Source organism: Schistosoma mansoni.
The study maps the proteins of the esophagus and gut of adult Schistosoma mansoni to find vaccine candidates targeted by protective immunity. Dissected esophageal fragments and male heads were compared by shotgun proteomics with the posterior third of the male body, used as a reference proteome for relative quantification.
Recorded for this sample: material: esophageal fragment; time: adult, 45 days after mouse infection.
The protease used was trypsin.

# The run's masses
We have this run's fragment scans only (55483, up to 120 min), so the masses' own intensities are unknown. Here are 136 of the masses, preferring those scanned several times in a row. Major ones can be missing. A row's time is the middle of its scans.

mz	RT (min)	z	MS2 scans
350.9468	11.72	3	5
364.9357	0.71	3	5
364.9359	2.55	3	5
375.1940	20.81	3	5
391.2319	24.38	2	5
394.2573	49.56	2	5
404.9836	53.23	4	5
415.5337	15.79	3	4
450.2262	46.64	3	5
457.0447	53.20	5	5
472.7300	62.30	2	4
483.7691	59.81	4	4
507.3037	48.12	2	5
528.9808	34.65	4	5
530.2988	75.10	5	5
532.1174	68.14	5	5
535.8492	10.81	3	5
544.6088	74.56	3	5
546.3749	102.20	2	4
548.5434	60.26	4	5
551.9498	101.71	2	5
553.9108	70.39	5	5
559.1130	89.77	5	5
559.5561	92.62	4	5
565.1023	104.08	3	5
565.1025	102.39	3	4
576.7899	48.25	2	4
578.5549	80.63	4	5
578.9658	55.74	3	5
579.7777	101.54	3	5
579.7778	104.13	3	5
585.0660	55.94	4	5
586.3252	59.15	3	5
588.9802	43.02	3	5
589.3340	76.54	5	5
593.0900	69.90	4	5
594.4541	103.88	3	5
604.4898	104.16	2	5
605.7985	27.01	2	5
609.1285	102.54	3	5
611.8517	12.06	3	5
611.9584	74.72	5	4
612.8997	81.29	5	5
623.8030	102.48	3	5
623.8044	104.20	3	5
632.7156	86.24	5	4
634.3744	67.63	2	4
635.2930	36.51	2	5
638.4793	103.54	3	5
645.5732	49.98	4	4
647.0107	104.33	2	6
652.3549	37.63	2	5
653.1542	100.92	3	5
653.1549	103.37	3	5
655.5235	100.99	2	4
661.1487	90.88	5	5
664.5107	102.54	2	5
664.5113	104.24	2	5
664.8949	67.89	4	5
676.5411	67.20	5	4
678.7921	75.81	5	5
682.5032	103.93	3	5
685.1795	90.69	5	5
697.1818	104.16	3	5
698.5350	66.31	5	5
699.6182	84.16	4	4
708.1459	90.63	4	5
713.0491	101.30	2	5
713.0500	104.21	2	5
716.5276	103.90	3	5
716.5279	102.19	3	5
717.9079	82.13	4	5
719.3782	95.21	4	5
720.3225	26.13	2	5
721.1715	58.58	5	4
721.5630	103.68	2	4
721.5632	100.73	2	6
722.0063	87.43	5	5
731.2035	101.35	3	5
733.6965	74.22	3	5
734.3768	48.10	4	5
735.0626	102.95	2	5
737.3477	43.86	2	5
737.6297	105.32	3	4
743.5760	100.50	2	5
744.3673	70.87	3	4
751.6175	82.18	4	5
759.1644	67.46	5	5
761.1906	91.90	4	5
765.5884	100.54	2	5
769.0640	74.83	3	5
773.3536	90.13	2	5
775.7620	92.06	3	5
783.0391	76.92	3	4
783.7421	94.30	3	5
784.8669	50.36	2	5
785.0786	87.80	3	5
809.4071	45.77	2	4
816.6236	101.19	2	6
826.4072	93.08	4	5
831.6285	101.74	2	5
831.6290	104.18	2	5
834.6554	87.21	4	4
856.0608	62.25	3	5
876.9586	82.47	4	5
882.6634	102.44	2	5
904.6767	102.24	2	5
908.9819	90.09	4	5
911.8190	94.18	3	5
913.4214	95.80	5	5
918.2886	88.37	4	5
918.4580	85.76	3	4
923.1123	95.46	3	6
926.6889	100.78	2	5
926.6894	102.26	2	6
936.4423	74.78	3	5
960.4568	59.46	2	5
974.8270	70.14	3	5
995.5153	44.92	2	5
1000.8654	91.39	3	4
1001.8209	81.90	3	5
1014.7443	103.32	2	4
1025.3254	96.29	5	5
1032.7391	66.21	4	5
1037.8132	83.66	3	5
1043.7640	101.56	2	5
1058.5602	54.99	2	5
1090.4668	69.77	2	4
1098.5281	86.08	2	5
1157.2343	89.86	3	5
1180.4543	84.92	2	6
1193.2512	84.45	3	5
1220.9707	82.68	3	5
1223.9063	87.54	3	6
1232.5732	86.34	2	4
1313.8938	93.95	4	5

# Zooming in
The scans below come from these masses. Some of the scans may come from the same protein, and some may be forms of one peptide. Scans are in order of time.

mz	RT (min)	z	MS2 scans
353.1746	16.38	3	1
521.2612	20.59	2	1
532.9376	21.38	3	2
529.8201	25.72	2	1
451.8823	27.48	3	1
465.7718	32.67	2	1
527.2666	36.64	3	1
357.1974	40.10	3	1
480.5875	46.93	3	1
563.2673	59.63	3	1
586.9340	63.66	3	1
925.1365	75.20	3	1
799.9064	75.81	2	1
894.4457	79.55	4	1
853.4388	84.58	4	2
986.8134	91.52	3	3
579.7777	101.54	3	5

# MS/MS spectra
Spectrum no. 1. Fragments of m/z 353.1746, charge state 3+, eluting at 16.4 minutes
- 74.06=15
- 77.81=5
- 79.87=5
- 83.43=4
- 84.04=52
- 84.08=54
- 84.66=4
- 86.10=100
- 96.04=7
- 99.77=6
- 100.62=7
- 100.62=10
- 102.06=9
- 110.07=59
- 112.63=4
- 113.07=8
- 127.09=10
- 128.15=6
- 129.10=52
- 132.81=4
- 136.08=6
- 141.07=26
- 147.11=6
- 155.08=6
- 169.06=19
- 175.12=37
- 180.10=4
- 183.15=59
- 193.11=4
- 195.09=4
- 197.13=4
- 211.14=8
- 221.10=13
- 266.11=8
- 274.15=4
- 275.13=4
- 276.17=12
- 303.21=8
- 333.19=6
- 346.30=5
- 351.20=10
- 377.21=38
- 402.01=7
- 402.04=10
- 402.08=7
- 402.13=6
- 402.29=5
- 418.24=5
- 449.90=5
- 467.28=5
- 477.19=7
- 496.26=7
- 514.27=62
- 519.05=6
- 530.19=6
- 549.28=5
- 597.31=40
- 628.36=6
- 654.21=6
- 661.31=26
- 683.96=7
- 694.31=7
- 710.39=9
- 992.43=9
Potential peptides:
- EGPIM[Oxidation]HTTR (prob. 99%)
From: Adenylyl cyclase-associated protein (G4LVI8)
Fragment assignments: immonium T at 74.06, immonium E-H2O at 84.04, immonium L/I at 86.10, a1 at 102.06, immonium H at 110.07, b2-H2O at 169.06, y1 at 175.12, b3-H2O at 266.11, y2 at 276.17, y3 at 377.21, y4-H2O at 496.26, y4 at 514.27, y5-CH4SO at 597.31, y5 at 661.31, y6-CH4SO at 710.39

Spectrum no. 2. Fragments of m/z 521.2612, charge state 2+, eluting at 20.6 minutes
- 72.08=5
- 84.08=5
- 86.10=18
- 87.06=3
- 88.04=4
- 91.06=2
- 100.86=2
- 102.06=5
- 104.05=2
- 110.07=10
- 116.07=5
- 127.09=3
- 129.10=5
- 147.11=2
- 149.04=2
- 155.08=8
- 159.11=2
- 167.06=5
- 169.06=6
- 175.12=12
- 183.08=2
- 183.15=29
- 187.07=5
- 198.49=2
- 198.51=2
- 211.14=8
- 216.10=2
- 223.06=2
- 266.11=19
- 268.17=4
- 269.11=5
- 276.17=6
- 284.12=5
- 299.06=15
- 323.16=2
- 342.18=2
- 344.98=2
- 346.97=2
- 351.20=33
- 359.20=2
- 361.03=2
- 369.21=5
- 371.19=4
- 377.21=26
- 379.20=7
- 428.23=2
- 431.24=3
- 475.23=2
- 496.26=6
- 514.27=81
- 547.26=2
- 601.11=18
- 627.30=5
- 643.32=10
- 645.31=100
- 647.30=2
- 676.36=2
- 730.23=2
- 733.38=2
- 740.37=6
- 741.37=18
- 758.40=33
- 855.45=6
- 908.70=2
Against scan 1, this peptide measures about 15.99 Da lighter. The peaks in common include scan 1's y1, y2, y3 and y4. Moved by the same mass: scan 1's y5 to 645.31.
Potential peptides:
- EGPIMHTTR (prob. 99%)
From: Adenylyl cyclase-associated protein (G4LVI8)
Fragment assignments: immonium L/I at 86.10, a1 at 102.06, immonium M at 104.05, immonium H at 110.07, internal GP-CO at 127.09, internal GP at 155.08, b2-H2O at 169.06, y1 at 175.12, internal PI-CO at 183.15, b2 at 187.07, internal PI at 211.14, b3-H2O at 266.11, internal GPI at 268.17, internal MH at 269.11, y2 at 276.17, b3 at 284.12, y5 2+ at 323.16, internal PIM at 342.18, y3-H2O at 359.20, y6-NH3 2+ at 371.19, y3 at 377.21, b4-H2O at 379.20, y7 2+ at 428.23, y4-H2O at 496.26, y4 at 514.27, y5-H2O at 627.30, y5 at 645.31, b6-H2O at 647.30, y6-NH3 at 741.37, y6 at 758.40, y7 at 855.45

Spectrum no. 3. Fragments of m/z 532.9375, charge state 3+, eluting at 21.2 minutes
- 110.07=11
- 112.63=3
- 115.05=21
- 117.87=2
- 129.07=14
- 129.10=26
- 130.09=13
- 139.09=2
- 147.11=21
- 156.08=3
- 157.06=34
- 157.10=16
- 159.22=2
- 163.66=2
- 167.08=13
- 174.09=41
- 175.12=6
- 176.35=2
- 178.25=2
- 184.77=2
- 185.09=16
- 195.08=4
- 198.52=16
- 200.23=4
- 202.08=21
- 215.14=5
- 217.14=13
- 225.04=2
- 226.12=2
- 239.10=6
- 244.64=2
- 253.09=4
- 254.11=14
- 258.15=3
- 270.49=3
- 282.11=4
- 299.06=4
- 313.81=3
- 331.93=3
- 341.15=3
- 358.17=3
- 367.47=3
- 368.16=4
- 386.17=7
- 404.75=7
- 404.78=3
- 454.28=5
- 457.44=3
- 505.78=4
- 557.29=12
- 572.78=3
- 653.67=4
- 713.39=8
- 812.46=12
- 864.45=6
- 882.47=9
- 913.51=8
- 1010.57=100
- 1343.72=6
Potential peptides:
- NSPSSNPTVRPPSEK (prob. 99%)
From: Adenylyl cyclase-associated protein (G4LVI8)
Fragment assignments: y1-H2O at 129.10, y1-NH3 at 130.09, y1 at 147.11, internal SP-CO at 157.10, internal SP-H2O at 167.08, a2 at 174.09, internal SP at 185.09, b2 at 202.08, y2-H2O at 258.15, b3-NH3 at 282.11, a4 at 358.17, b4-H2O at 368.16, b4 at 386.17, internal PTVR at 454.28, y9 2+ at 505.78, y5 at 557.29, y6 at 713.39, y7 at 812.46, y8 at 913.51, y9 at 1010.57

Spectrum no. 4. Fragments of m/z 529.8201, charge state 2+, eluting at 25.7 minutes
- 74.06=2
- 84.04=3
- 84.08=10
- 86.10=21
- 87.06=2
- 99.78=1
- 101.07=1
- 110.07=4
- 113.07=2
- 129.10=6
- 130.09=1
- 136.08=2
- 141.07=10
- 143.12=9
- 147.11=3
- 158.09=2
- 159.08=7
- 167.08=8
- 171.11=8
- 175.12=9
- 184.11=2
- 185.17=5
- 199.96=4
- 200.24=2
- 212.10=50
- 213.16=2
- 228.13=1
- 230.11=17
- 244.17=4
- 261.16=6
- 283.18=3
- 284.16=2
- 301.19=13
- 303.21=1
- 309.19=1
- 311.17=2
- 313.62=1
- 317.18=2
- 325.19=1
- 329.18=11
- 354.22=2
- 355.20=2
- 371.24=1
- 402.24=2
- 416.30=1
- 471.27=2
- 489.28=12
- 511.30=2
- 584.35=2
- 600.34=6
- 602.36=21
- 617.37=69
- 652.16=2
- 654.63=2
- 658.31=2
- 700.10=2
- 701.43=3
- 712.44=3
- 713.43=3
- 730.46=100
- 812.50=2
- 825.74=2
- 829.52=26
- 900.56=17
Potential peptides:
- GTAVISNLRK (prob. 99%)
From: Adenylyl cyclase-associated protein (G4LVI8)
Fragment assignments: immonium T at 74.06, immonium K-NH3 at 84.08, immonium L/I at 86.10, immonium N at 87.06, y1-H2O at 129.10, y1-NH3 at 130.09, b2-H2O at 141.07, internal AV-CO at 143.12, y1 at 147.11, b2 at 159.08, internal AV at 171.11, internal VI-CO at 185.17, b3-H2O at 212.10, internal VI at 213.16, internal NL at 228.13, b3 at 230.11, a4 at 301.19, y2 at 303.21, y5 2+ at 309.19, b4-H2O at 311.17, b4 at 329.18, y3 at 416.30, internal SNLR at 471.27, y5-NH3 at 600.34, y5 at 617.37, y6-H2O at 712.44, y6-NH3 at 713.43, y6 at 730.46, y7-NH3 at 812.50, y7 at 829.52, y8 at 900.56

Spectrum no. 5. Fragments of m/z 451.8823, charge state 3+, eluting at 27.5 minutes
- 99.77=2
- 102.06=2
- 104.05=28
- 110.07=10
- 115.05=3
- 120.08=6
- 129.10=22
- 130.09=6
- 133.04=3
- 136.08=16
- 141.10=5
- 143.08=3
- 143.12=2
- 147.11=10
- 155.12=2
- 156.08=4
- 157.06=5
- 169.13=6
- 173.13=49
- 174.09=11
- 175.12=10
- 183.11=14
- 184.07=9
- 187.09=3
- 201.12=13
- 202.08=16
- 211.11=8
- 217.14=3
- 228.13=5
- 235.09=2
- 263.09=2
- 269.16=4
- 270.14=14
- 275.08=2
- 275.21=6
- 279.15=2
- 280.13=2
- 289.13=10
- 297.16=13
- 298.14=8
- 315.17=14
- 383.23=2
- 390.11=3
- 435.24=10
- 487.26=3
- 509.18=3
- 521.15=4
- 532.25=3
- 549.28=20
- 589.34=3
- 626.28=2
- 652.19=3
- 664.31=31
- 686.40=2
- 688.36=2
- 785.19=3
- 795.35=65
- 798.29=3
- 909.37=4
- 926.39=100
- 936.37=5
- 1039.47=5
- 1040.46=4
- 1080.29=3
Potential peptides:
- INSIMMDNC[Carbamidomethyl]KK (prob. 99%)
From: Adenylyl cyclase-associated protein (G4LVI8)
Fragment assignments: immonium M at 104.05, y1-H2O at 129.10, y1-NH3 at 130.09, immonium C(cam) at 133.04, y1 at 147.11, internal SI-CO at 173.13, internal NS-CO at 174.09, internal SI-H2O at 183.11, internal NS-H2O at 184.07, internal SI at 201.12, internal NS at 202.08, b2-NH3 at 211.11, b2 at 228.13, internal MM-CO at 235.09, internal MM at 263.09, internal NC[Carbamidomethyl] at 275.08, y2 at 275.21, internal C[Carbamidomethyl]K at 289.13, b3-H2O at 297.16, b3-NH3 at 298.14, b3 at 315.17, internal DNC[Carbamidomethyl] at 390.11, y3 at 435.24, internal MDNC[Carbamidomethyl] at 521.15, y4-NH3 at 532.25, y4 at 549.28, y5 at 664.31, y6 at 795.35, y7-NH3 at 909.37, y7 at 926.39, y8 at 1039.47

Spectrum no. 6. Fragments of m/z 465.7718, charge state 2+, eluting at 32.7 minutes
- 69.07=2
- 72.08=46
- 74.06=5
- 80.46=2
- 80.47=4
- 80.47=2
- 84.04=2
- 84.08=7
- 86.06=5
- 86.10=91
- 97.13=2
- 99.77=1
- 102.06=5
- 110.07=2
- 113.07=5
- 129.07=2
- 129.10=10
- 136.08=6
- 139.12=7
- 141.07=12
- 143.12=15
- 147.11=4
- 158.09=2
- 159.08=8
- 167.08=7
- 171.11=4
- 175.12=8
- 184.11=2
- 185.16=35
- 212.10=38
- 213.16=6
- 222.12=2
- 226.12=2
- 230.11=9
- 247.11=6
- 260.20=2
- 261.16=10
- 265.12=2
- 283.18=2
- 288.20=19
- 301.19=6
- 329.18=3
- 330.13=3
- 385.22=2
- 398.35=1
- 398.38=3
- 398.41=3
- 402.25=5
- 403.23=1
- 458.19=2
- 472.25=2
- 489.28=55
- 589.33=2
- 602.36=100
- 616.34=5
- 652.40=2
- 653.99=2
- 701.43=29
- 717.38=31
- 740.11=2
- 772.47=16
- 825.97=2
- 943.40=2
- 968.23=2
Against scan 4, this peptide measures about 128.10 Da lighter. The peaks in common include that scan's b2, b3 and b4. Moved by the same mass: scan 4's y2 to 175.12 (y1 here), y3 to 288.20 (y2 here), y5 to 489.28 (y4 here), y6 to 602.36 (y5 here), y7 to 701.43 (y6 here).
Potential peptides:
- GTAVISNLR (prob. 99%)
From: Adenylyl cyclase-associated protein (G4LVI8)
Fragment assignments: immonium V at 72.08, immonium T at 74.06, immonium L/I at 86.10, b2-H2O at 141.07, internal AV-CO at 143.12, y1-NH3 at 158.09, b2 at 159.08, internal AV at 171.11, y1 at 175.12, internal VI-CO at 185.16, b3-H2O at 212.10, internal VI at 213.16, b3 at 230.11, y2 at 288.20, a4 at 301.19, b4 at 329.18, y3-NH3 at 385.22, y3 at 402.25, y4-NH3 at 472.25, y4 at 489.28, y5 at 602.36, y6 at 701.43, y7 at 772.47

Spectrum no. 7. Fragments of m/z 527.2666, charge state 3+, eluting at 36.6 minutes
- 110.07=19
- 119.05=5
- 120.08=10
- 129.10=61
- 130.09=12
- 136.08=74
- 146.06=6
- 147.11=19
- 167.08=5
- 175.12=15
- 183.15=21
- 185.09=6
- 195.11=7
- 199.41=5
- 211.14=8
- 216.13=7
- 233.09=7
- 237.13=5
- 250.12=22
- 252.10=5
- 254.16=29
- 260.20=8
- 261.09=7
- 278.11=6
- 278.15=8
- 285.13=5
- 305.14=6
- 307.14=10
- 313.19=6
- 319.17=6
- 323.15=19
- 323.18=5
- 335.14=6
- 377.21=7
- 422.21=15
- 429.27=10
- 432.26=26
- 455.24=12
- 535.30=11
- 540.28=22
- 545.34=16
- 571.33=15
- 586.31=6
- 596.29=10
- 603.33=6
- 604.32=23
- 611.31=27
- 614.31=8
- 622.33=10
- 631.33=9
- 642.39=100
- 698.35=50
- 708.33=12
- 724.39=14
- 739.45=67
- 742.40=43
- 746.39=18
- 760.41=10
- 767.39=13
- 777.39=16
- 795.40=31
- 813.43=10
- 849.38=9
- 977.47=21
Potential peptides:
- NAHVLSYPSAYTTR (prob. 99%)
From: bis(5'-adenosyl)-triphosphatase (A0A3Q0KKA9)
Fragment assignments: immonium H at 110.07, immonium Y at 136.08, y1 at 175.12, b3-H2O at 305.14, b3 at 323.15, y3 at 377.21, b4 at 422.21, b5 at 535.30, y4 at 540.28, b6-H2O at 604.32, y5 at 611.31, b6 at 622.33, y6 at 698.35, b7-H2O at 767.39, y7-H2O at 777.39, y7 at 795.40

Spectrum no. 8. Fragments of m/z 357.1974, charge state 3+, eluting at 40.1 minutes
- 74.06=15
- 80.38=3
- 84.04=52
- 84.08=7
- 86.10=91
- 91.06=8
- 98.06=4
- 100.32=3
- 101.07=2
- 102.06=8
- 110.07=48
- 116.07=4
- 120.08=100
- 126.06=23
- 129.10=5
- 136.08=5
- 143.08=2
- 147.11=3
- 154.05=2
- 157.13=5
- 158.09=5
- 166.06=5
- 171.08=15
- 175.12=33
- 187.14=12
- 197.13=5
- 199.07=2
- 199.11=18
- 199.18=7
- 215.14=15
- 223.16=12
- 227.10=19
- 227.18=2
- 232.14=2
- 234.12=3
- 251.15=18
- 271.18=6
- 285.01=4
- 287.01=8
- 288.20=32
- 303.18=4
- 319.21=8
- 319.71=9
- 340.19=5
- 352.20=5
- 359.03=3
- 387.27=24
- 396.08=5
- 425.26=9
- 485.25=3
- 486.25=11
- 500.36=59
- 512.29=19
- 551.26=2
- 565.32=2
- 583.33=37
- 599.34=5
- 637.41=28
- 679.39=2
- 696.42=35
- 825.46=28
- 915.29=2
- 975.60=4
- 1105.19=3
Potential peptides:
- FPELASHLR (prob. 99%)
From: bis(5'-adenosyl)-triphosphatase (A0A3Q0KKA9)
Fragment assignments: immonium E-H2O at 84.04, immonium L/I at 86.10, immonium E at 102.06, immonium H at 110.07, immonium F at 120.08, y1-NH3 at 158.09, y1 at 175.12, internal PE-CO at 199.11, internal HL-CO at 223.16, internal PE at 227.10, internal HL at 251.15, y2-NH3 at 271.18, y2 at 288.20, internal PEL at 340.19, y3 at 425.26, y4 at 512.29, y5-H2O at 565.32, y5 at 583.33, y6-NH3 at 679.39, y6 at 696.42, y7 at 825.46

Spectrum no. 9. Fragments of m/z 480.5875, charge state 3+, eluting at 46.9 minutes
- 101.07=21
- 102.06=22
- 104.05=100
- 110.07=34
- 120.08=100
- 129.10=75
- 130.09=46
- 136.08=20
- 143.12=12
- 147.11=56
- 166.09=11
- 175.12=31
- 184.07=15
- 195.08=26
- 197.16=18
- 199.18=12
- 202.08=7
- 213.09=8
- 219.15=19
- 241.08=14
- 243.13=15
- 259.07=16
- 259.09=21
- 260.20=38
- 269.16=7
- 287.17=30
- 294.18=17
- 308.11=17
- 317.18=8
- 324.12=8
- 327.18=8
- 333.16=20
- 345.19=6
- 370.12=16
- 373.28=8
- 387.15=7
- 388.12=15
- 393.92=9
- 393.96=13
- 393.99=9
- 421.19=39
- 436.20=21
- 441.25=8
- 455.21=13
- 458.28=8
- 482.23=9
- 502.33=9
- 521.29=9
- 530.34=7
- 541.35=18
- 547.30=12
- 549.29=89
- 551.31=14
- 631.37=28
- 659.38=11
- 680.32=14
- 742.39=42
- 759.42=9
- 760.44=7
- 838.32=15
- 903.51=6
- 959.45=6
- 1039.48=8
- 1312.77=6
Potential peptides:
- KC[Carbamidomethyl]FLMQEEIIK as its M+1 isotope (prob. 99%)
From: Adenylyl cyclase-associated protein (G4LVI8)
Fragment assignments: immonium Q at 101.07, immonium E at 102.06, immonium M at 104.05, immonium F at 120.08, y1-H2O at 129.10, y1-NH3 at 130.09, y1 at 147.11, internal EE-H2O at 241.08, internal EI at 243.13, internal EE at 259.09, y2 at 260.20, internal C[Carbamidomethyl]F at 308.11, y3 at 373.28, internal QEE at 387.15, internal C[Carbamidomethyl]FL at 421.19, b3 at 436.20, y4 at 502.33, a4 at 521.29, b4 at 549.29, y5 at 631.37, b5 at 680.32, y6-NH3 at 742.39, y6 at 759.42

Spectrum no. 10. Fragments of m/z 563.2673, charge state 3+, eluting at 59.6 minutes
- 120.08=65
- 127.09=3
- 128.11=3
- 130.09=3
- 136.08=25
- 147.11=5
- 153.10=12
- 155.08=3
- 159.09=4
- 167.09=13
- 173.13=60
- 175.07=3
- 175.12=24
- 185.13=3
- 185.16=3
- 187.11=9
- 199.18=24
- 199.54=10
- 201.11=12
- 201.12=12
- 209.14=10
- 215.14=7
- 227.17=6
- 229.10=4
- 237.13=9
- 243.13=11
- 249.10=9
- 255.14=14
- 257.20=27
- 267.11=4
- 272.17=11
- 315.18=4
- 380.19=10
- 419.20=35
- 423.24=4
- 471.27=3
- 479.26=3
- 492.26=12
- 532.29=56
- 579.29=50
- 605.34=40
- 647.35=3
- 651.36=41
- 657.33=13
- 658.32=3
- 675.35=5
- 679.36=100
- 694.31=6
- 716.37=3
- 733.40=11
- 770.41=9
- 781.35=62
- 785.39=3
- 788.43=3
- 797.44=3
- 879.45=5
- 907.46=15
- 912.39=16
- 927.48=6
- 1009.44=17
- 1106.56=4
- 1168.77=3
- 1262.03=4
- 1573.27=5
Potential peptides:
- RFDLFPMSDSGYPR (prob. 99%)
From: bis(5'-adenosyl)-triphosphatase (A0A3Q0KKA9)
Fragment assignments: immonium F at 120.08, immonium Y at 136.08, y1 at 175.12, internal PM-CO at 201.11, internal PM at 229.10, y2-NH3 at 255.14, y2 at 272.17, b6-NH3 2+ at 380.19, b3 at 419.20, y4 at 492.26, b4 at 532.29, y5 at 579.29, a5 at 651.36, b5 at 679.36, y6 at 694.31, y7 at 781.35, y8 at 912.39, y9 at 1009.44

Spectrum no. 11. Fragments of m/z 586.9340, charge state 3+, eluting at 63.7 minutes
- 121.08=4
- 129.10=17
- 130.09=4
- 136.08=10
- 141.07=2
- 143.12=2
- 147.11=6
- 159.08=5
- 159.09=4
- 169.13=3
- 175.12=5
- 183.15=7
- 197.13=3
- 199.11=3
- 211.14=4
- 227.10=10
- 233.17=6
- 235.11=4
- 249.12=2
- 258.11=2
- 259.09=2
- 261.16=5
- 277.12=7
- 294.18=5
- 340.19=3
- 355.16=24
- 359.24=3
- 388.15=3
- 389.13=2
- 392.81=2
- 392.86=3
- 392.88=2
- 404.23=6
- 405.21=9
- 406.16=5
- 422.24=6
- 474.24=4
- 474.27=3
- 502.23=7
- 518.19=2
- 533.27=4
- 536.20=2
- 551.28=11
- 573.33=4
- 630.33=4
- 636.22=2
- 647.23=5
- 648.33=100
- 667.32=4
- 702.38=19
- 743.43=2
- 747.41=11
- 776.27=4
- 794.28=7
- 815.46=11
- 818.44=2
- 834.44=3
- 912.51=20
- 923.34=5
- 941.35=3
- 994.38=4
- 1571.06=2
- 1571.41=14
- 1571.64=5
Potential peptides:
- GTDDFEEFAVPEQFK (prob. 99%)
From: Adenylyl cyclase-associated protein (G4LVI8)
Fragment assignments: y1-H2O at 129.10, y1-NH3 at 130.09, b2-H2O at 141.07, y1 at 147.11, b2 at 159.08, internal VP-CO at 169.13, internal VP at 197.13, internal PE-CO at 199.11, internal PE at 227.10, internal FE-CO at 249.12, internal EQ at 258.11, internal EE at 259.09, internal FE at 277.12, y2 at 294.18, internal PEQ at 355.16, internal FEE-H2O at 388.15, b4 at 389.13, y3-H2O at 404.23, y3-NH3 at 405.21, internal FEE at 406.16, y3 at 422.24, internal PEQF at 502.23, b5-H2O at 518.19, y4-H2O at 533.27, b5 at 536.20, y4 at 551.28, y5-H2O at 630.33, b6-H2O at 647.23, y5 at 648.33, y6 at 747.41, b7-H2O at 776.27, b7 at 794.28, y7 at 818.44, b8-H2O at 923.34, b8 at 941.35, b9-H2O at 994.38

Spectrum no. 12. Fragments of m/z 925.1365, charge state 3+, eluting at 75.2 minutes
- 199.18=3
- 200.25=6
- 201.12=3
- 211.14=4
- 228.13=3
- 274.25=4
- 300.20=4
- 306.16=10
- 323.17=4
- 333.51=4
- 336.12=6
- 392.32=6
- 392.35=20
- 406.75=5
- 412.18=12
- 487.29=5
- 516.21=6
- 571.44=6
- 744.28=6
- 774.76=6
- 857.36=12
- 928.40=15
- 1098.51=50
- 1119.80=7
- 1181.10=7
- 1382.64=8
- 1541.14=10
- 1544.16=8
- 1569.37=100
Potential peptides:
- AGTEAPIVIQNTPVGNLGLAIC[Carbamidomethyl]YDMR (prob. 60%)
From: bis(5'-adenosyl)-triphosphatase (A0A3Q0KKA9), if the peptide is right
Fragment assignments: y2 at 306.16, b5-H2O at 412.18, y5 at 744.28, y6 at 857.36, y7 at 928.40, y9 at 1098.51, y12 at 1382.64

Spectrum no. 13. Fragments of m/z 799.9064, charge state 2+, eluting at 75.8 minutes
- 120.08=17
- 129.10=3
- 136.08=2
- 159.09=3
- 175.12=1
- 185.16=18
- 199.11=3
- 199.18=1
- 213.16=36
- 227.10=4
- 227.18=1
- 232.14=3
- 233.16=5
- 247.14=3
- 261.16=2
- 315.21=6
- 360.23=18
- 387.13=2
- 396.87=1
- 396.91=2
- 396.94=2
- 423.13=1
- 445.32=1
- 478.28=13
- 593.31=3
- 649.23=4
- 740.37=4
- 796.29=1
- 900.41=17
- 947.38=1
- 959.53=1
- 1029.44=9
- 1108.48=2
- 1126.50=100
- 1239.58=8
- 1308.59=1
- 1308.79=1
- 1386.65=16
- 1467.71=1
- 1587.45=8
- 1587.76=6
Potential peptides:
- IVFLPEC[Carbamidomethyl]FDFVGR (prob. 99%)
From: bis(5'-adenosyl)-triphosphatase (A0A3Q0KKA9)
Fragment assignments: immonium F at 120.08, y1 at 175.12, a2 at 185.16, internal PE-CO at 199.11, b2 at 213.16, internal PE at 227.10, y2 at 232.14, internal FL-CO at 233.16, internal VF at 247.14, internal FL at 261.16, b3 at 360.23, internal PEC[Carbamidomethyl] at 387.13, internal C[Carbamidomethyl]FD at 423.13, y4 at 478.28, y5 at 593.31, internal PEC[Carbamidomethyl]FD at 649.23, y6 at 740.37, internal PEC[Carbamidomethyl]FDF at 796.29, y7 at 900.41, y8 at 1029.44, y9-H2O at 1108.48, y9 at 1126.50, y10 at 1239.58, y11 at 1386.65, y12-H2O at 1467.71

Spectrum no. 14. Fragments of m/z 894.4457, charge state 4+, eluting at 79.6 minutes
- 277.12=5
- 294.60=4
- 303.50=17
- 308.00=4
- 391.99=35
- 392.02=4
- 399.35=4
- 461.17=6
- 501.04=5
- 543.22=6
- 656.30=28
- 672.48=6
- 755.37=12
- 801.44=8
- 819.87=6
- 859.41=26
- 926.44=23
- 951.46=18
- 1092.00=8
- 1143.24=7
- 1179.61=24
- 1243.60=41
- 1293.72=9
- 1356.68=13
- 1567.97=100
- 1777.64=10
Potential peptides:
- EFHEIVNGPLSEYLLNSFEIGDIVGNHASM[Oxidation]VK (prob. 90%)
From: Adenylyl cyclase-associated protein (G4LVI8)
Fragment assignments: b2 at 277.12, b4 at 543.22, b5 at 656.30, b6 at 755.37, y8 at 859.41, b8 at 926.44, y12-CH4SO at 1179.61, y12 at 1243.60, y13 at 1356.68

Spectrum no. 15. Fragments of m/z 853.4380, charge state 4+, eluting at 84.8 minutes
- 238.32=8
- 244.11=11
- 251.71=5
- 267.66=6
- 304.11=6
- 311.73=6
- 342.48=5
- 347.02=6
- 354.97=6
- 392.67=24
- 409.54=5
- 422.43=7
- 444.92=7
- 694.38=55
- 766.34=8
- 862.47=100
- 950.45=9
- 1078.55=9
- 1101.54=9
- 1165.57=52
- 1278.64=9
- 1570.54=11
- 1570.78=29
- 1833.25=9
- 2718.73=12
Potential peptides:
- SSKFFNHLSAVAESVTALGWLSDTPAPSTYVK (prob. 60%)
From: Adenylyl cyclase-associated protein (G4LVI8), if the peptide is right
Fragment assignments: internal GW at 244.11, internal SDT at 304.11, y6 at 694.38, y8 at 862.47, y10 at 1078.55, b10-H2O at 1101.54, y11 at 1165.57, y12 at 1278.64

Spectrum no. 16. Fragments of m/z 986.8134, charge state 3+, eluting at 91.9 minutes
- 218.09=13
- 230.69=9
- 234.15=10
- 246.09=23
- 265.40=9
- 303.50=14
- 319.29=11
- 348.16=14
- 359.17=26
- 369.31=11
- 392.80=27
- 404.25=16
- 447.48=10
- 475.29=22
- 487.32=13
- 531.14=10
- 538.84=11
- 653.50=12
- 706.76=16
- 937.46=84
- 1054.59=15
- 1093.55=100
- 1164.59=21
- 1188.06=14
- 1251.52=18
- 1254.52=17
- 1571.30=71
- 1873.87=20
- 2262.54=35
Potential peptides: unidentified

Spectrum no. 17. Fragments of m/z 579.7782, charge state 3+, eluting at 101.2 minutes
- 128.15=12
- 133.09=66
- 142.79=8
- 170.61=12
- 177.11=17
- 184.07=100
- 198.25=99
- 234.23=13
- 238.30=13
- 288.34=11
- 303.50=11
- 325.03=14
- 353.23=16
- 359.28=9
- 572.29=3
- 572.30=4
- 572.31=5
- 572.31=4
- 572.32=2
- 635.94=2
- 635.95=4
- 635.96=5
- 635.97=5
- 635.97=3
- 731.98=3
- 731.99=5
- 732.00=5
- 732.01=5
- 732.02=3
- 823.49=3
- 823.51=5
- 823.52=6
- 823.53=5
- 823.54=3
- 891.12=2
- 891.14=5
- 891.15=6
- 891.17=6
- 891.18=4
Potential peptides: not identified

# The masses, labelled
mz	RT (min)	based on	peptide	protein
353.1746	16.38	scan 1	EGPIM[Oxidation]HTTR	Adenylyl cyclase-associated protein (G4LVI8)
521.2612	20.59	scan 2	EGPIMHTTR	Adenylyl cyclase-associated protein (G4LVI8)
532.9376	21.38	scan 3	NSPSSNPTVRPPSEK	Adenylyl cyclase-associated protein (G4LVI8)
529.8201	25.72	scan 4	GTAVISNLRK	Adenylyl cyclase-associated protein (G4LVI8)
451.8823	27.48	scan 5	INSIMMDNC[Carbamidomethyl]KK	Adenylyl cyclase-associated protein (G4LVI8)
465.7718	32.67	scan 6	GTAVISNLR	Adenylyl cyclase-associated protein (G4LVI8)
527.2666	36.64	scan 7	NAHVLSYPSAYTTR	bis(5'-adenosyl)-triphosphatase (A0A3Q0KKA9)
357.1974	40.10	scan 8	FPELASHLR	bis(5'-adenosyl)-triphosphatase (A0A3Q0KKA9)
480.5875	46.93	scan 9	KC[Carbamidomethyl]FLMQEEIIK as its M+1 isotope	Adenylyl cyclase-associated protein (G4LVI8)
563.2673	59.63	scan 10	RFDLFPMSDSGYPR	bis(5'-adenosyl)-triphosphatase (A0A3Q0KKA9)
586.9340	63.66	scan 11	GTDDFEEFAVPEQFK	Adenylyl cyclase-associated protein (G4LVI8)
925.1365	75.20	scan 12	AGTEAPIVIQNTPVGNLGLAIC[Carbamidomethyl]YDMR (uncertain)	bis(5'-adenosyl)-triphosphatase (A0A3Q0KKA9), if the peptide is right
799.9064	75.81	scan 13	IVFLPEC[Carbamidomethyl]FDFVGR	bis(5'-adenosyl)-triphosphatase (A0A3Q0KKA9)
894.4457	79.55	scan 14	EFHEIVNGPLSEYLLNSFEIGDIVGNHASM[Oxidation]VK	Adenylyl cyclase-associated protein (G4LVI8)
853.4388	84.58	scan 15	SSKFFNHLSAVAESVTALGWLSDTPAPSTYVK (uncertain)	Adenylyl cyclase-associated protein (G4LVI8), if the peptide is right
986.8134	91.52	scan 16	no label	-
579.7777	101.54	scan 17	probably an ethoxylated polymer, one of a series 44.026 Da apart in neutral mass	-

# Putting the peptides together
- Scans 1, 2, 3, 4, 5, 6, 9, 11 and 14: 8 peptides of Adenylyl cyclase-associated protein (G4LVI8). These scans cover residues 46-88, 268-277, 292-300, 304-318, 371-381 and 448-462 of its 478 residues. Scan 15 may belong here too.
- Scans 7, 8, 10 and 13: 4 peptides of bis(5'-adenosyl)-triphosphatase (A0A3Q0KKA9). These scans cover residues 63-75, 201-209, 213-226 and 322-335 of its 489 residues. Scan 12 may belong here too.